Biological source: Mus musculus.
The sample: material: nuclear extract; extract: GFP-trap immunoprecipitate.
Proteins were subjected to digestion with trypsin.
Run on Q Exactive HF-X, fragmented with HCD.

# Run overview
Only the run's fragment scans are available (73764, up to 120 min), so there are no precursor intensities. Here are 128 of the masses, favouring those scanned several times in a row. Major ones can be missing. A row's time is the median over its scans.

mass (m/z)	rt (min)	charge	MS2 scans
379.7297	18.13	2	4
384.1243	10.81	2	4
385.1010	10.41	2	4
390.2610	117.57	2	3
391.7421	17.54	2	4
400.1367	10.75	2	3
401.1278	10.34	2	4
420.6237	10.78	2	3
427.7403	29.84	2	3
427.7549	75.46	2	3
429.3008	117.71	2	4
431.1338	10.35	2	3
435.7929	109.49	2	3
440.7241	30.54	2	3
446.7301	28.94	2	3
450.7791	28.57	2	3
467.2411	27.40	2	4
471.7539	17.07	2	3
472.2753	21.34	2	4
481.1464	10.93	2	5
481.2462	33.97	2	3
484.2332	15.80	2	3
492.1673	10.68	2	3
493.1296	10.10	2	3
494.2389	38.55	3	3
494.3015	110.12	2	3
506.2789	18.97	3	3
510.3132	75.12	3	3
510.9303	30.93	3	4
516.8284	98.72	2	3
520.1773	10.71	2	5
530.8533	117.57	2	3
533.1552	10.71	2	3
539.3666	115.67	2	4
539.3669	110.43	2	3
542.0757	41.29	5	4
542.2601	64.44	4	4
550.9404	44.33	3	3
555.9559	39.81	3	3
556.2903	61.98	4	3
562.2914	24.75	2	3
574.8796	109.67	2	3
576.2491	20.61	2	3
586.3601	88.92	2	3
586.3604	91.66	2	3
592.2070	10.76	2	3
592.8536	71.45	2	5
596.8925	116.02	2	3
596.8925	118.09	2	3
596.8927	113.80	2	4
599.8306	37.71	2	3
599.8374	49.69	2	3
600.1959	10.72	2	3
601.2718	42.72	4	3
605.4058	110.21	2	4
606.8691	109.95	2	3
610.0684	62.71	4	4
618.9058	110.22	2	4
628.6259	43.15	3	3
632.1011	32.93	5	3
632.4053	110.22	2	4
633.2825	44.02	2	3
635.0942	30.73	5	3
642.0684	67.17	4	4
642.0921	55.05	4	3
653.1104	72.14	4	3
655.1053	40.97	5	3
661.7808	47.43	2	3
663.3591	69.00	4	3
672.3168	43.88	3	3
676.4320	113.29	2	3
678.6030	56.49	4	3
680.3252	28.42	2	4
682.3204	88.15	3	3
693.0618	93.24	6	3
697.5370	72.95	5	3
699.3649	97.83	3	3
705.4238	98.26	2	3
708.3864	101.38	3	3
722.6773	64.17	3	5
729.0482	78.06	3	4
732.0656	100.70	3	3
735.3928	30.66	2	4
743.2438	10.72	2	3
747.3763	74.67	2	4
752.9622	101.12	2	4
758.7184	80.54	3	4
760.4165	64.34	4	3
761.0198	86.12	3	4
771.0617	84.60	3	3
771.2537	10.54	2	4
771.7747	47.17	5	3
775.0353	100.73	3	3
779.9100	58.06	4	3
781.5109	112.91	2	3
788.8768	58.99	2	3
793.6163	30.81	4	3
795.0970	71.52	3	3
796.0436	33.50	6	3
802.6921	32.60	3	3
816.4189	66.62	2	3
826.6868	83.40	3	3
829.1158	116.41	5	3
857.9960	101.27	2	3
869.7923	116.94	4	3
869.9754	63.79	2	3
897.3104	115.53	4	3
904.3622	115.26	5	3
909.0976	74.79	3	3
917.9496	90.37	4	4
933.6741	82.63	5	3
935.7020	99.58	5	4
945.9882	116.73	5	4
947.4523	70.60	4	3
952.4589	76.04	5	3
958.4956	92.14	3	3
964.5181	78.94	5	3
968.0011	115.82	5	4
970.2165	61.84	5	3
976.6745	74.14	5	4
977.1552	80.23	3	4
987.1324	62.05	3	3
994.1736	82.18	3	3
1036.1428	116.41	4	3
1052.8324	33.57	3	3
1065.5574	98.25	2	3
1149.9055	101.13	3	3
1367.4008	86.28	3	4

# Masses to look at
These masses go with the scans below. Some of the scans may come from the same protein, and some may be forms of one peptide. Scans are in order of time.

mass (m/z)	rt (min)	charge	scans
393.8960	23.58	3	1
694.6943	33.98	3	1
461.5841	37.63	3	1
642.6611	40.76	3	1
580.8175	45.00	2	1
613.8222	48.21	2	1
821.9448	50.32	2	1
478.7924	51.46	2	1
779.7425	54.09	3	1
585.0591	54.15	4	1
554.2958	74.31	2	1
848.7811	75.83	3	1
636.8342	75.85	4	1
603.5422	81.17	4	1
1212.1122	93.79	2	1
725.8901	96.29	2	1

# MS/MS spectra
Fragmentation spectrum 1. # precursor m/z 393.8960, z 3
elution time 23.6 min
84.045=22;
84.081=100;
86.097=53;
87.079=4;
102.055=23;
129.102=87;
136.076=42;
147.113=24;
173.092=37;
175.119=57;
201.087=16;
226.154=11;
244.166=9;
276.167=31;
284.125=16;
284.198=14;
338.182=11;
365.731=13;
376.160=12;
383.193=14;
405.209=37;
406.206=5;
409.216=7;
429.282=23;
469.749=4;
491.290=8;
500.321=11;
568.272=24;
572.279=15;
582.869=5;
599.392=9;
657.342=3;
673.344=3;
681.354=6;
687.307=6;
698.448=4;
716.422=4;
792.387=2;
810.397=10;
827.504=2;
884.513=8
Suggested sequence: KIKELYETR - very high, 99%
Protein: E3 SUMO-protein ligase PIAS4 (Pias4, Q9JM05)
Peaks accounted for:
175.119 → y1 +R
276.167 → y2 +T
405.209 → y3 +E
568.272 → y4 +Y
681.354 → y5 +L
810.397 → y6 +E
469.749 → y7(2+) +K
792.387 → y6-18
84.045 → imm E-18
84.081 → imm K-17
86.097 → imm L/I
102.055 → imm E
136.076 → imm Y

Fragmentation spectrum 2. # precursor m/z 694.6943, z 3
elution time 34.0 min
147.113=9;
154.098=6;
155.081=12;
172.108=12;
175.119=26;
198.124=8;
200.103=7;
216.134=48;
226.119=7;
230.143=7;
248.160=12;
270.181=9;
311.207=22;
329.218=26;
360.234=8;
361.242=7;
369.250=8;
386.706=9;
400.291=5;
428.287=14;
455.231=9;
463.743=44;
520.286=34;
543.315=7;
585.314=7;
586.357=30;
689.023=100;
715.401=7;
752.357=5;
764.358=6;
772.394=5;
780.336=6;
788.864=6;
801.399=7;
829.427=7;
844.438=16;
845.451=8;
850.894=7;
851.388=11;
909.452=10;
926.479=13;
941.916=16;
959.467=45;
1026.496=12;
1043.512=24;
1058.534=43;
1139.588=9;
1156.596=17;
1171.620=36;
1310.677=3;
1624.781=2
Suggested sequence: QAENTRTLELPGPSEAGRR - high, 90%
Protein: Zinc finger and BTB domain-containing protein 44 (Zbtb44, Q8R0A2)
Peaks accounted for:
175.119 → y1 +R
230.143 → y4(2+) +AGR
386.706 → y7(2+) +PSE
829.427 → y8 +G
926.479 → y9 +P
463.743 → y9(2+)
520.286 → y10(2+) +L
585.314 → y16(3+)
200.103 → b2 +QA
1043.512 → b9
1156.596 → b10 +L
1310.677 → b12 +PG
909.452 → y9-17
455.231 → y9-17(2+)
172.108 → a2
689.023 → p-17(3+)
155.081 → int. PG
Further peaks fit a co-eluting peptide: SKLVDEEPQLTK (2+, m/z 693.88): y1 147.113, b2 216.134, y2 248.160, b3 329.218, y3 361.242, b4 428.287, b5 543.315, y5 586.357, y6 715.401, b7 801.399, y7 844.438, y8 959.467, y9 1058.534, b10 1139.588, y10 1171.620

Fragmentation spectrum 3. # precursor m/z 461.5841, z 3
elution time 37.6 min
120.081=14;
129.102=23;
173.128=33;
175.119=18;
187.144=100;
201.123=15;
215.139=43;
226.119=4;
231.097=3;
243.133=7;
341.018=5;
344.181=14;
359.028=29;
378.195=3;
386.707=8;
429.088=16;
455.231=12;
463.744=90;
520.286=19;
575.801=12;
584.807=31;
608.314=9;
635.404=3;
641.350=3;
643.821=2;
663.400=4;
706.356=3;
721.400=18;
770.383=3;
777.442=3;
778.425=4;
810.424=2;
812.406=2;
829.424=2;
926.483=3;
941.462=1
Compared with scan 2, the neutral mass is about 699.33 Da lighter. Shared peaks include that scan's y1, y7(2+), y8, y9, y9(2+) and y10(2+). Moved by the same mass: that scan's b9 to 344.181 (b3 here).
Suggested sequence: TLELPGPSEAGRR - very high, 99%
Protein: Zinc finger and BTB domain-containing protein 44 (Zbtb44, Q8R0A2)
Peaks accounted for:
175.119 → y1 +R
386.707 → y7(2+)
829.424 → y8 +G
926.483 → y9 +P
463.744 → y9(2+)
520.286 → y10(2+) +L
584.807 → y11(2+) +E
641.350 → y12(2+) +L
215.139 → b2 +TL
344.181 → b3 +E
378.195 → y7-17(2+)
812.406 → y8-17
455.231 → y9-17(2+)
575.801 → y11-18(2+)
187.144 → a2
243.133 → int. LE

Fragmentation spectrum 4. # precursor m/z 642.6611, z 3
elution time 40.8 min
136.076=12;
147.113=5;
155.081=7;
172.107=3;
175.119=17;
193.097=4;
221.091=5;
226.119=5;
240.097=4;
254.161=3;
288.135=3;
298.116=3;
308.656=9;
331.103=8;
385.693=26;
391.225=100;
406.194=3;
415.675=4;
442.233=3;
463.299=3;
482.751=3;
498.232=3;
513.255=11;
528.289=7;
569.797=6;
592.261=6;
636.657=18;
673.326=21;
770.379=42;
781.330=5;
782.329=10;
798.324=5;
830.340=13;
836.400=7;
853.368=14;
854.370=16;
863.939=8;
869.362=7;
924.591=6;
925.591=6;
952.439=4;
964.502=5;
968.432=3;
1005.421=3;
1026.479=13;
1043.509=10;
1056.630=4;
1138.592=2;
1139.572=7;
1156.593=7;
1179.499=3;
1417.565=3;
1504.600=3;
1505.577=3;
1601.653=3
Relative to scan 2, the neutral mass is about 156.10 Da lighter. Recurring here: scan 2's b9, b10 and y1. Shifted by that mass, divided by the ion's charge: that scan's y7(2+) to 308.656 (y6(2+) here), y8 to 673.326 (y7 here), y9 to 770.379 (y8 here), y9(2+) to 385.693 (y8(2+) here), y10(2+) to 442.233 (y9(2+) here).
Suggested sequence: QAENTRTLELPGPSEAGR - high, 90%
Protein: Zinc finger and BTB domain-containing protein 44 (Zbtb44, Q8R0A2)
Peaks accounted for:
175.119 → y1 +R
308.656 → y6(2+)
673.326 → y7 +G
770.379 → y8 +P
385.693 → y8(2+)
442.233 → y9(2+) +L
863.939 → y16(2+)
1043.509 → b9
1156.593 → b10 +L
1026.479 → b9-17
513.255 → b9-18(2+)
1138.592 → b10-18
1139.572 → b10-17
569.797 → b10-18(2+)
172.107 → a2
636.657 → p-18(3+)

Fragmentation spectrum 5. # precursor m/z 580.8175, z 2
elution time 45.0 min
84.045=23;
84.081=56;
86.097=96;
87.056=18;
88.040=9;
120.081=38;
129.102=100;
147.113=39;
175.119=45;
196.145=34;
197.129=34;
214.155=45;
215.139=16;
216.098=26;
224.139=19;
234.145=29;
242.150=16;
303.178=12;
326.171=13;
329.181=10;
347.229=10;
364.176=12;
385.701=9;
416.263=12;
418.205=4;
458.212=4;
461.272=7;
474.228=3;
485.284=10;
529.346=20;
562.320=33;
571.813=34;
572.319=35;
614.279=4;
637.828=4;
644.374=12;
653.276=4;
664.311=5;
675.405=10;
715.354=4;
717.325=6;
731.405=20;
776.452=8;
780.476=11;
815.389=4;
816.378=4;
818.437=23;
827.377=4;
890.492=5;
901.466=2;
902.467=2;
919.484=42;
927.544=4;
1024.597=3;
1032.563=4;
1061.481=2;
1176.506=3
Suggested sequence: QLTSSDLLQR - very high, 99%
Protein: E3 SUMO-protein ligase PIAS4 (Pias4, Q9JM05)
Peaks accounted for:
175.119 → y1 +R
303.178 → y2 +Q
416.263 → y3 +L
529.346 → y4 +L
644.374 → y5 +D
731.405 → y6 +S
818.437 → y7 +S
919.484 → y8 +T
1032.563 → y9 +L
242.150 → b2 +QL
901.466 → y8-18
902.467 → y8-17
224.139 → b2-18
326.171 → b3-17
614.279 → b6-18
214.155 → a2
571.813 → p-18(2+)
84.045 → imm Q-17
86.097 → imm L/I
88.040 → imm D
572.319 → p-18(2+)+i

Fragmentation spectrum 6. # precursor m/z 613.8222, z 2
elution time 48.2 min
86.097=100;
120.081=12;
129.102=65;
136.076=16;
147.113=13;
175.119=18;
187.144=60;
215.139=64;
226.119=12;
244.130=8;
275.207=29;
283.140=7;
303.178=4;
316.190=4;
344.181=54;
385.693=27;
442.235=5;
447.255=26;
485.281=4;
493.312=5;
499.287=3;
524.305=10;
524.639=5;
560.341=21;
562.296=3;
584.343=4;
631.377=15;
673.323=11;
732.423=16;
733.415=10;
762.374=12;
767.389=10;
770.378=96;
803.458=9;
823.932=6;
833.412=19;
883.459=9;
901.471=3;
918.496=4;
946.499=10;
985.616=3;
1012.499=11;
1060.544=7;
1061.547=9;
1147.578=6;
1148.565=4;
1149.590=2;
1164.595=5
Relative to scan 3, the neutral mass is about 156.10 Da lighter. The peaks in common include scan 3's b2, b3 and y1. Moved by the same mass, divided by the ion's charge: that scan's y8 to 673.323 (y7 here), y9 to 770.378 (y8 here), y9(2+) to 385.693 (y8(2+) here), y10(2+) to 442.235 (y9(2+) here).
Suggested sequence: TLELPGPSEAGR - very high, 99%
Protein: Zinc finger and BTB domain-containing protein 44 (Zbtb44, Q8R0A2)
Peaks accounted for:
175.119 → y1 +R
303.178 → y3 +AG
673.323 → y7
770.378 → y8 +P
385.693 → y8(2+)
883.459 → y9 +L
442.235 → y9(2+)
1012.499 → y10 +E
215.139 → b2 +TL
344.181 → b3 +E
187.144 → a2
316.190 → a3
86.097 → imm L/I

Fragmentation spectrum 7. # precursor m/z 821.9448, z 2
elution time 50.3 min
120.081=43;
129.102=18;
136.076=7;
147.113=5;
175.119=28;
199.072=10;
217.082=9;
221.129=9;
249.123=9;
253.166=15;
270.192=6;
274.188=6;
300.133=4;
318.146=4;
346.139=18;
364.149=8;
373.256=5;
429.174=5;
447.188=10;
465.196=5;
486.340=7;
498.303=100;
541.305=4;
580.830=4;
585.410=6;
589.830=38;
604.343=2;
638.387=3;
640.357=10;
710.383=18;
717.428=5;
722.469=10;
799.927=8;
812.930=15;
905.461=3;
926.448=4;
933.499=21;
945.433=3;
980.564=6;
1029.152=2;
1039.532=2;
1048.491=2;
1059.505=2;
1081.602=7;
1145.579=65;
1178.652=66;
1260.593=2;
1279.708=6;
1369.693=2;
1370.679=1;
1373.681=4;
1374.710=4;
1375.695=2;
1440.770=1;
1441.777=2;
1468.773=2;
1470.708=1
Suggested sequence: LRLDPDSEIATTGVR - very high, 99%
Protein: E3 SUMO-protein ligase PIAS4 (Pias4, Q9JM05)
Peaks accounted for:
175.119 → y1 +R
274.188 → y2 +V
604.343 → y6
717.428 → y7 +I
933.499 → y9 +SE
1145.579 → y11 +PD
1260.593 → y12 +D
1373.681 → y13 +L
270.192 → b2 +LR
498.303 → b4 +LD
710.383 → b6 +PD
926.448 → b8 +SE
1039.532 → b9 +I
1369.693 → b13
1468.773 → b14 +V
253.166 → b2-17
1440.770 → a14
812.930 → p-18(2+)
1441.777 → a14+i
Further peaks fit a co-eluting peptide: ESFTPTEEHVLVVR (2+, m/z 821.92): b2 217.082, b3 364.149, y3 373.256, b4 465.196, y4 486.340, y5 585.410, y6 722.469, y9 1081.602, y10 1178.652, y11 1279.708

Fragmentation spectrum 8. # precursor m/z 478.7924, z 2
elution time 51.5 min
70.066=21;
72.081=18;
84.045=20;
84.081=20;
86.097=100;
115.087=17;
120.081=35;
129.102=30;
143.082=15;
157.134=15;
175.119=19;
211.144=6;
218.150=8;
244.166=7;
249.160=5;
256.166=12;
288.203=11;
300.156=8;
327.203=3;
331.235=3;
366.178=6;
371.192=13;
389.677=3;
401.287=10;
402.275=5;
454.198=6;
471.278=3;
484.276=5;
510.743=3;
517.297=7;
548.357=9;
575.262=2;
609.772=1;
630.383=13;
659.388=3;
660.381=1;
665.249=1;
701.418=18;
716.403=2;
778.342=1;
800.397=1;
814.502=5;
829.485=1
Suggested sequence: AALAIDAIAK - very high, 99%
Protein: Apoptosis facilitator Bcl-2-like protein 14 (Bcl2l14, Q9CPT0)
Peaks accounted for:
218.150 → y2 +AK
331.235 → y3 +I
402.275 → y4 +A
517.297 → y5 +D
630.383 → y6 +I
701.418 → y7 +A
814.502 → y8 +L
143.082 → b2 +AA
256.166 → b3 +L
327.203 → b4 +A
129.102 → y1-18
115.087 → a2
300.156 → int. AID
371.192 → int. AIDA
84.081 → imm K-17
86.097 → imm L/I

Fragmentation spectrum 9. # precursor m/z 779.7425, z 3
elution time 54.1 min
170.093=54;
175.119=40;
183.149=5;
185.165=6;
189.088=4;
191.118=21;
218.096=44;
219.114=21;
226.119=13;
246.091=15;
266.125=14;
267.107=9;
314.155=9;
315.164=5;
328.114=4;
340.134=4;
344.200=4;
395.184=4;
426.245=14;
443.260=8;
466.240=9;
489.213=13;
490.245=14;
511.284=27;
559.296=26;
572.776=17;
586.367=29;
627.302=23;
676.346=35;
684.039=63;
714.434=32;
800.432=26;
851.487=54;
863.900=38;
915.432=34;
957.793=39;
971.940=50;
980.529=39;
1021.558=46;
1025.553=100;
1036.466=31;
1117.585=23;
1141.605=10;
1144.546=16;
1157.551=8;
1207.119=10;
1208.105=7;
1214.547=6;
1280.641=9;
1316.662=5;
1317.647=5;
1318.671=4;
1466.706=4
Suggested sequence: SAEPGPQAPRPLDPLALHSMPR - high, 90%
Protein: E3 SUMO-protein ligase PIAS4 (Pias4, Q9JM05)
Peaks accounted for:
175.119 → y1 +R
490.245 → y4 +SMP
627.302 → y5 +H
314.155 → y5(2+)
1021.558 → y9
511.284 → y9(2+)
1025.553 → y19(2+)
684.039 → y19(3+)
1316.662 → b13

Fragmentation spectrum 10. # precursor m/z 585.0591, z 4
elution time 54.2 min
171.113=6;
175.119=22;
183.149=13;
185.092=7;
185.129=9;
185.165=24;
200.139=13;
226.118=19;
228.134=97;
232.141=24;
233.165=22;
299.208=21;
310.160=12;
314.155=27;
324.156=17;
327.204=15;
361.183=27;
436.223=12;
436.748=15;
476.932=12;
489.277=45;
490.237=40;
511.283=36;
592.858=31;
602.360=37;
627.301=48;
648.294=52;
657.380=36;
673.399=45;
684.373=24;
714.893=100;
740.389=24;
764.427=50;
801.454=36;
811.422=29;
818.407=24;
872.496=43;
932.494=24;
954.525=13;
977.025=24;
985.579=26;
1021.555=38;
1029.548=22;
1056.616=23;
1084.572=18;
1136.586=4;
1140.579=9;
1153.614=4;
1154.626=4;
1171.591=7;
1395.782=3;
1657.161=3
The same neutral mass as scan 9, at another charge and at about the same time. Recurring here: scan 9's y1, y4, y5, y5(2+), y9 and y9(2+).
Suggested sequence: SAEPGPQAPRPLDPLALHSMPR - high, 90%
Protein: E3 SUMO-protein ligase PIAS4 (Pias4, Q9JM05)
Peaks accounted for:
175.119 → y1 +R
490.237 → y4 +SMP
627.301 → y5 +H
314.155 → y5(2+)
740.389 → y6 +L
811.422 → y7 +A
1021.555 → y9 +PL
511.283 → y9(2+)
1136.586 → y10 +D
977.025 → y18(2+)
Further peaks fit a co-eluting peptide: GGLVDEKALAQALKEGR (3+, m/z 585.66): b3 228.134, y2 232.141, b4 327.204, y3 361.183, y4 489.277, y5 602.360, y6 673.399, y7 801.454, y8 872.496, b10 954.525, y9 985.579, y10 1056.616, b12 1153.614

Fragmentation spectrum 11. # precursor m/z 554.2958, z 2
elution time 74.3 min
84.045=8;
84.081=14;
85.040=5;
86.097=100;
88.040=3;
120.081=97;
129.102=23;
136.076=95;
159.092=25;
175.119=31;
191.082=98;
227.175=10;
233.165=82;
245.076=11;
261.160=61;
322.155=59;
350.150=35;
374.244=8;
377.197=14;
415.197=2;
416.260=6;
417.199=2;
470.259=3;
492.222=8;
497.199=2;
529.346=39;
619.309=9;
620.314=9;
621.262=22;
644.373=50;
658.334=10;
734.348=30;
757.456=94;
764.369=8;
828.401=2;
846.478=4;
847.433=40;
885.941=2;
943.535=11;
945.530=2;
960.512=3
Suggested sequence: FLLLEDAMR - very high, 99%
Protein: BRD4-interacting chromatin-remodeling complex-associated protein-like (Bicral, Q8CHH5)
Peaks accounted for:
175.119 → y1 +R
377.197 → y3 +AM
492.222 → y4 +D
621.262 → y5 +E
734.348 → y6 +L
847.433 → y7 +L
960.512 → y8 +L
261.160 → b2 +FL
374.244 → b3 +L
233.165 → a2
227.175 → int. LL
245.076 → int. ED
84.045 → imm E-18
86.097 → imm L/I
88.040 → imm D
120.081 → imm F

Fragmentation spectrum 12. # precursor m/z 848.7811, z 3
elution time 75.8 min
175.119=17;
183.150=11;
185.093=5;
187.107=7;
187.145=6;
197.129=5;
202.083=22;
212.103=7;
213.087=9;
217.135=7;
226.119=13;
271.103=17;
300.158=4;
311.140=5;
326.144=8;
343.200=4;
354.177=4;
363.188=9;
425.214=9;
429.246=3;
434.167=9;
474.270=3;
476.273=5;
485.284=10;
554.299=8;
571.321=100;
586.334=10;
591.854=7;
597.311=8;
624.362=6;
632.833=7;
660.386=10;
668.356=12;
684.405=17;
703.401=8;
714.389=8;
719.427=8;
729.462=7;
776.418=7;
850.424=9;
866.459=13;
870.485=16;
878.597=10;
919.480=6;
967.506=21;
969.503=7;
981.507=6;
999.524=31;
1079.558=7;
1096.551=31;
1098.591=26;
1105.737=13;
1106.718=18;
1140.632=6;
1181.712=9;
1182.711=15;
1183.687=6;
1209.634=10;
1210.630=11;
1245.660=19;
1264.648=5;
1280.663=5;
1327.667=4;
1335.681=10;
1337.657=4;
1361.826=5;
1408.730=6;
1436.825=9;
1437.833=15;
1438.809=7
Suggested sequence: VSVGIHKEDIDAAIETYNLLSEK - very high, 98%
Protein: Ribonucleoside-diphosphate reductase large subunit (Rrm1, P07742)
Peaks accounted for:
363.188 → y3 +SEK
476.273 → y4 +L
703.401 → y6 +NL
866.459 → y7 +Y
967.506 → y8 +T
1096.551 → y9 +E
1209.634 → y10 +I
1280.663 → y11 +A
187.107 → b2 +VS
343.200 → b4 +VG
597.311 → b11(2+)
1264.648 → b12 +A
632.833 → b12(2+)
1335.681 → b13 +A
668.356 → b13(2+)
425.214 → y7-17(2+)
1210.630 → y10+i
Further peaks fit a co-eluting peptide: NSSYFVEWIPNNVK (2+, m/z 848.92): b2 202.083, y4 474.270, y5 571.321, y6 684.405, y7 870.485, y8 999.524, y9 1098.591, y10 1245.660, y11 1408.730

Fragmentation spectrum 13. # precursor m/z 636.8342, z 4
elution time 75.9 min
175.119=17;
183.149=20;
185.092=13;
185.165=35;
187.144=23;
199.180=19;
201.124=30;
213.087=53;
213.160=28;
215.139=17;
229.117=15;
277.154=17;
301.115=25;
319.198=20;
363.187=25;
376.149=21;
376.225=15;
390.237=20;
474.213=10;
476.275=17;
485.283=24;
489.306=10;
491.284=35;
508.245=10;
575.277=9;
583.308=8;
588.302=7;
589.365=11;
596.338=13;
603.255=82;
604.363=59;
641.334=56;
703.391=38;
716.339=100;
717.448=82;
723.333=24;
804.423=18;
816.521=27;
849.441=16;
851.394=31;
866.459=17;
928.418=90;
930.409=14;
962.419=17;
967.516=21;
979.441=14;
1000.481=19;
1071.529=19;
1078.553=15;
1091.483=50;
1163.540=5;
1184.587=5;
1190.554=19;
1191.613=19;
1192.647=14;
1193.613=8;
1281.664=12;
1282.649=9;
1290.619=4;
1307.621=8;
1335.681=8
Same neutral mass as scan 12, at another charge and at about the same time. The peaks in common include scan 12's b13, y3, y4, y6, y7 and y8.
Suggested sequence: VSVGIHKEDIDAAIETYNLLSEK - high, 90%
Protein: Ribonucleoside-diphosphate reductase large subunit (Rrm1, P07742)
Peaks accounted for:
363.187 → y3 +SEK
476.275 → y4 +L
589.365 → y5 +L
703.391 → y6 +N
866.459 → y7 +Y
967.516 → y8 +T
1193.613 → b11
1335.681 → b13 +AA
849.441 → y7-17
1078.553 → y9-18
1191.613 → y10-18
588.302 → b11-18(2+)
Further peaks fit a co-eluting peptide: RDAMELPDYVLLTATAK (3+, m/z 636.34): y3 319.198, y4 390.237, b4 474.213, y5 491.284, b5 603.255, y6 604.363, b6 716.339, y7 717.448, y8 816.521, b8 928.418, b9 1091.483, b10 1190.554

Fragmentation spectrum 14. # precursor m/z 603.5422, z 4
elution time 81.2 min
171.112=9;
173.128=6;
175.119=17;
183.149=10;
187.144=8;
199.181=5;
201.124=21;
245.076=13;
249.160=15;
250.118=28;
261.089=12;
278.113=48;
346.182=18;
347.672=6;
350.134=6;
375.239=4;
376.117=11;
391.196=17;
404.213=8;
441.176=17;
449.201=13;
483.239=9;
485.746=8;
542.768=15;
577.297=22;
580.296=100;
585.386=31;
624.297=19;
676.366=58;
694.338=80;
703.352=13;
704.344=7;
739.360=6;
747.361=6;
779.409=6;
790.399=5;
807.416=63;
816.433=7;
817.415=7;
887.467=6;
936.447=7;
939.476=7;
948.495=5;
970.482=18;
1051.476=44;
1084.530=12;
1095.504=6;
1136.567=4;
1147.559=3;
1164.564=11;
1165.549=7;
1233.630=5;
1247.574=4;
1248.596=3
Suggested sequence: KVFSDVMEDLYNYINPHNGR - very high, 99%
Protein: Ribonucleoside-diphosphate reductase large subunit (Rrm1, P07742)
Peaks accounted for:
175.119 → y1 +R
346.182 → y3 +NG
483.239 → y4 +H
580.296 → y5 +P
694.338 → y6 +N
347.672 → y6(2+)
970.482 → y8 +YI
485.746 → y8(2+)
1084.530 → y9 +N
542.768 → y9(2+)
1247.574 → y10 +Y
624.297 → y10(2+)
375.239 → b3 +KVF
577.297 → b5 +SD
676.366 → b6 +V
807.416 → b7 +M
404.213 → b7(2+)
936.447 → b8 +E
1051.476 → b9 +D
1164.564 → b10 +L
790.399 → y7-17
779.409 → a7
1136.567 → a10
245.076 → int. ED
250.118 → int. YN-28
261.089 → int. ME
278.113 → int. YN
350.134 → int. FSD
376.117 → int. MED
391.196 → int. LYN
441.176 → int. YNY
449.201 → int. VFSD

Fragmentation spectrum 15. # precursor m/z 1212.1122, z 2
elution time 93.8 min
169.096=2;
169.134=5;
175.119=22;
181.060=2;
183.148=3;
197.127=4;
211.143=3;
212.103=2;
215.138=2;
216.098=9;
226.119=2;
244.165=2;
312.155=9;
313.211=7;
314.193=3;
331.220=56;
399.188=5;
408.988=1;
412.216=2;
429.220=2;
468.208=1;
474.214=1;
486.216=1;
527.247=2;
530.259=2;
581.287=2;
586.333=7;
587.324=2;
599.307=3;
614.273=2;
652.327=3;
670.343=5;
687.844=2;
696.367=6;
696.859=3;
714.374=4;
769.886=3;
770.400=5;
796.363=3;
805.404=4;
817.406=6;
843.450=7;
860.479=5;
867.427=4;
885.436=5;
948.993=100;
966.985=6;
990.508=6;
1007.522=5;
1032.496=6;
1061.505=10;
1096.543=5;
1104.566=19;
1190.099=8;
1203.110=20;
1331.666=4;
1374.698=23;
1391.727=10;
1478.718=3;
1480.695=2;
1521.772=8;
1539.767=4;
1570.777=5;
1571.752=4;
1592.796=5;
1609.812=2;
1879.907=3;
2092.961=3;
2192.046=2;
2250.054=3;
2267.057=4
Suggested sequence: SQPVDSSLAFPWTFPFGIDRR - very high, 99%
Protein: Zinc finger and BTB domain-containing protein 44 (Zbtb44, Q8R0A2)
Peaks accounted for:
175.119 → y1 +R
331.220 → y2 +R
860.479 → y7
1007.522 → y8 +F
1391.727 → y11 +PWT
696.367 → y11(2+)
769.886 → y12(2+) +F
1609.812 → y13 +A
805.404 → y13(2+)
948.993 → y16(2+) +SSL
1104.566 → y19(2+) +PVD
216.098 → b2 +SQ
412.216 → b4 +PV
527.247 → b5 +D
614.273 → b6 +S
885.436 → b9 +SLA
1032.496 → b10 +F
2092.961 → b19
313.211 → y2-18
314.193 → y2-17
429.220 → y3-17
843.450 → y7-17
990.508 → y8-17
1374.698 → y11-17
687.844 → y11-17(2+)
1521.772 → y12-17
1592.796 → y13-17
867.427 → b9-18
1203.110 → p-18(2+)
169.134 → int. PV-28
197.127 → int. PV
226.119 → int. QP
312.155 → int. PVD
399.188 → int. PVDS
486.216 → int. PVDSS
530.259 → int. PFGID
599.307 → int. PVDSSL

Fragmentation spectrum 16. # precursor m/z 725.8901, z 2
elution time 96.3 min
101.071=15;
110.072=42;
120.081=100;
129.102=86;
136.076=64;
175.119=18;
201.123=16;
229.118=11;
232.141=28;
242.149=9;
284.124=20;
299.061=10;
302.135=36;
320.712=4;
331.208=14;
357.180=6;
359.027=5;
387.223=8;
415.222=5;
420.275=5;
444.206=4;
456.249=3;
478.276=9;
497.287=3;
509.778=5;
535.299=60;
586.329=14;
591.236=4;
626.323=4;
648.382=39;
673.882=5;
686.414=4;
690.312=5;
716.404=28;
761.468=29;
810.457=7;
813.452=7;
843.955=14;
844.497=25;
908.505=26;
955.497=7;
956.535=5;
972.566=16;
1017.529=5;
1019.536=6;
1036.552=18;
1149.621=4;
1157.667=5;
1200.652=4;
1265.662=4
Suggested sequence: VSDLQM(ox)LLGFVGR - very high, 99%
Protein: E3 SUMO-protein ligase PIAS4 (Pias4, Q9JM05)
Peaks accounted for:
175.119 → y1 +R
232.141 → y2 +G
331.208 → y3 +V
478.276 → y4 +F
535.299 → y5 +G
648.382 → y6 +L
761.468 → y7 +L
908.505 → y8 +M(ox)
1036.552 → y9 +Q
302.135 → b3 +VSD
415.222 → b4 +L
690.312 → b6 +QM(ox)
972.566 → y9-64
1019.536 → y9-17
284.124 → b3-18
955.497 → b9-18
387.223 → a4
201.123 → int. DL-28
229.118 → int. DL
242.149 → int. LQ
357.180 → int. DLQ
444.206 → int. SDLQ
101.071 → imm Q
120.081 → imm F

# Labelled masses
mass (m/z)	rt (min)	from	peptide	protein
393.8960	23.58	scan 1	KIKELYETR	Pias4
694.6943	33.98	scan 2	QAENTRTLELPGPSEAGRR	Zbtb44
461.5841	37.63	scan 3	TLELPGPSEAGRR	Zbtb44
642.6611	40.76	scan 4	QAENTRTLELPGPSEAGR	Zbtb44
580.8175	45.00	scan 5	QLTSSDLLQR	Pias4
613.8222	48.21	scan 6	TLELPGPSEAGR	Zbtb44
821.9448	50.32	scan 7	LRLDPDSEIATTGVR	Pias4
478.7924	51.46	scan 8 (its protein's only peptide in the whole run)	AALAIDAIAK	Bcl2l14 (rests on one peptide)
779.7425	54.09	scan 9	SAEPGPQAPRPLDPLALHSMPR	Pias4
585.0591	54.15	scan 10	SAEPGPQAPRPLDPLALHSMPR	Pias4
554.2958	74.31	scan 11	FLLLEDAMR	Bicral
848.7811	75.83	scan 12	VSVGIHKEDIDAAIETYNLLSEK	Rrm1
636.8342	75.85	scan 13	VSVGIHKEDIDAAIETYNLLSEK	Rrm1
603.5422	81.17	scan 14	KVFSDVMEDLYNYINPHNGR	Rrm1
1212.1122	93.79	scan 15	SQPVDSSLAFPWTFPFGIDRR	Zbtb44
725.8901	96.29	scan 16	VSDLQM(ox)LLGFVGR	Pias4

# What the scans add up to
- Scans 1, 5, 7, 9, 10 and 16: 5 peptides of E3 SUMO-protein ligase PIAS4 (Pias4, Q9JM05). These scans cover residues 17-29, 57-65, 70-91, 271-280 and 300-314 of its 507 residues.
- Scans 2, 3, 4, 6 and 15: 5 peptides of Zinc finger and BTB domain-containing protein 44 (Zbtb44, Q8R0A2). These scans cover residues 219-239 and 247-265 of its 453 residues.
- Scans 12, 13 and 14: 2 peptides of Ribonucleoside-diphosphate reductase large subunit (Rrm1, P07742). These scans cover residues 92-111 and 174-196 of its 792 residues.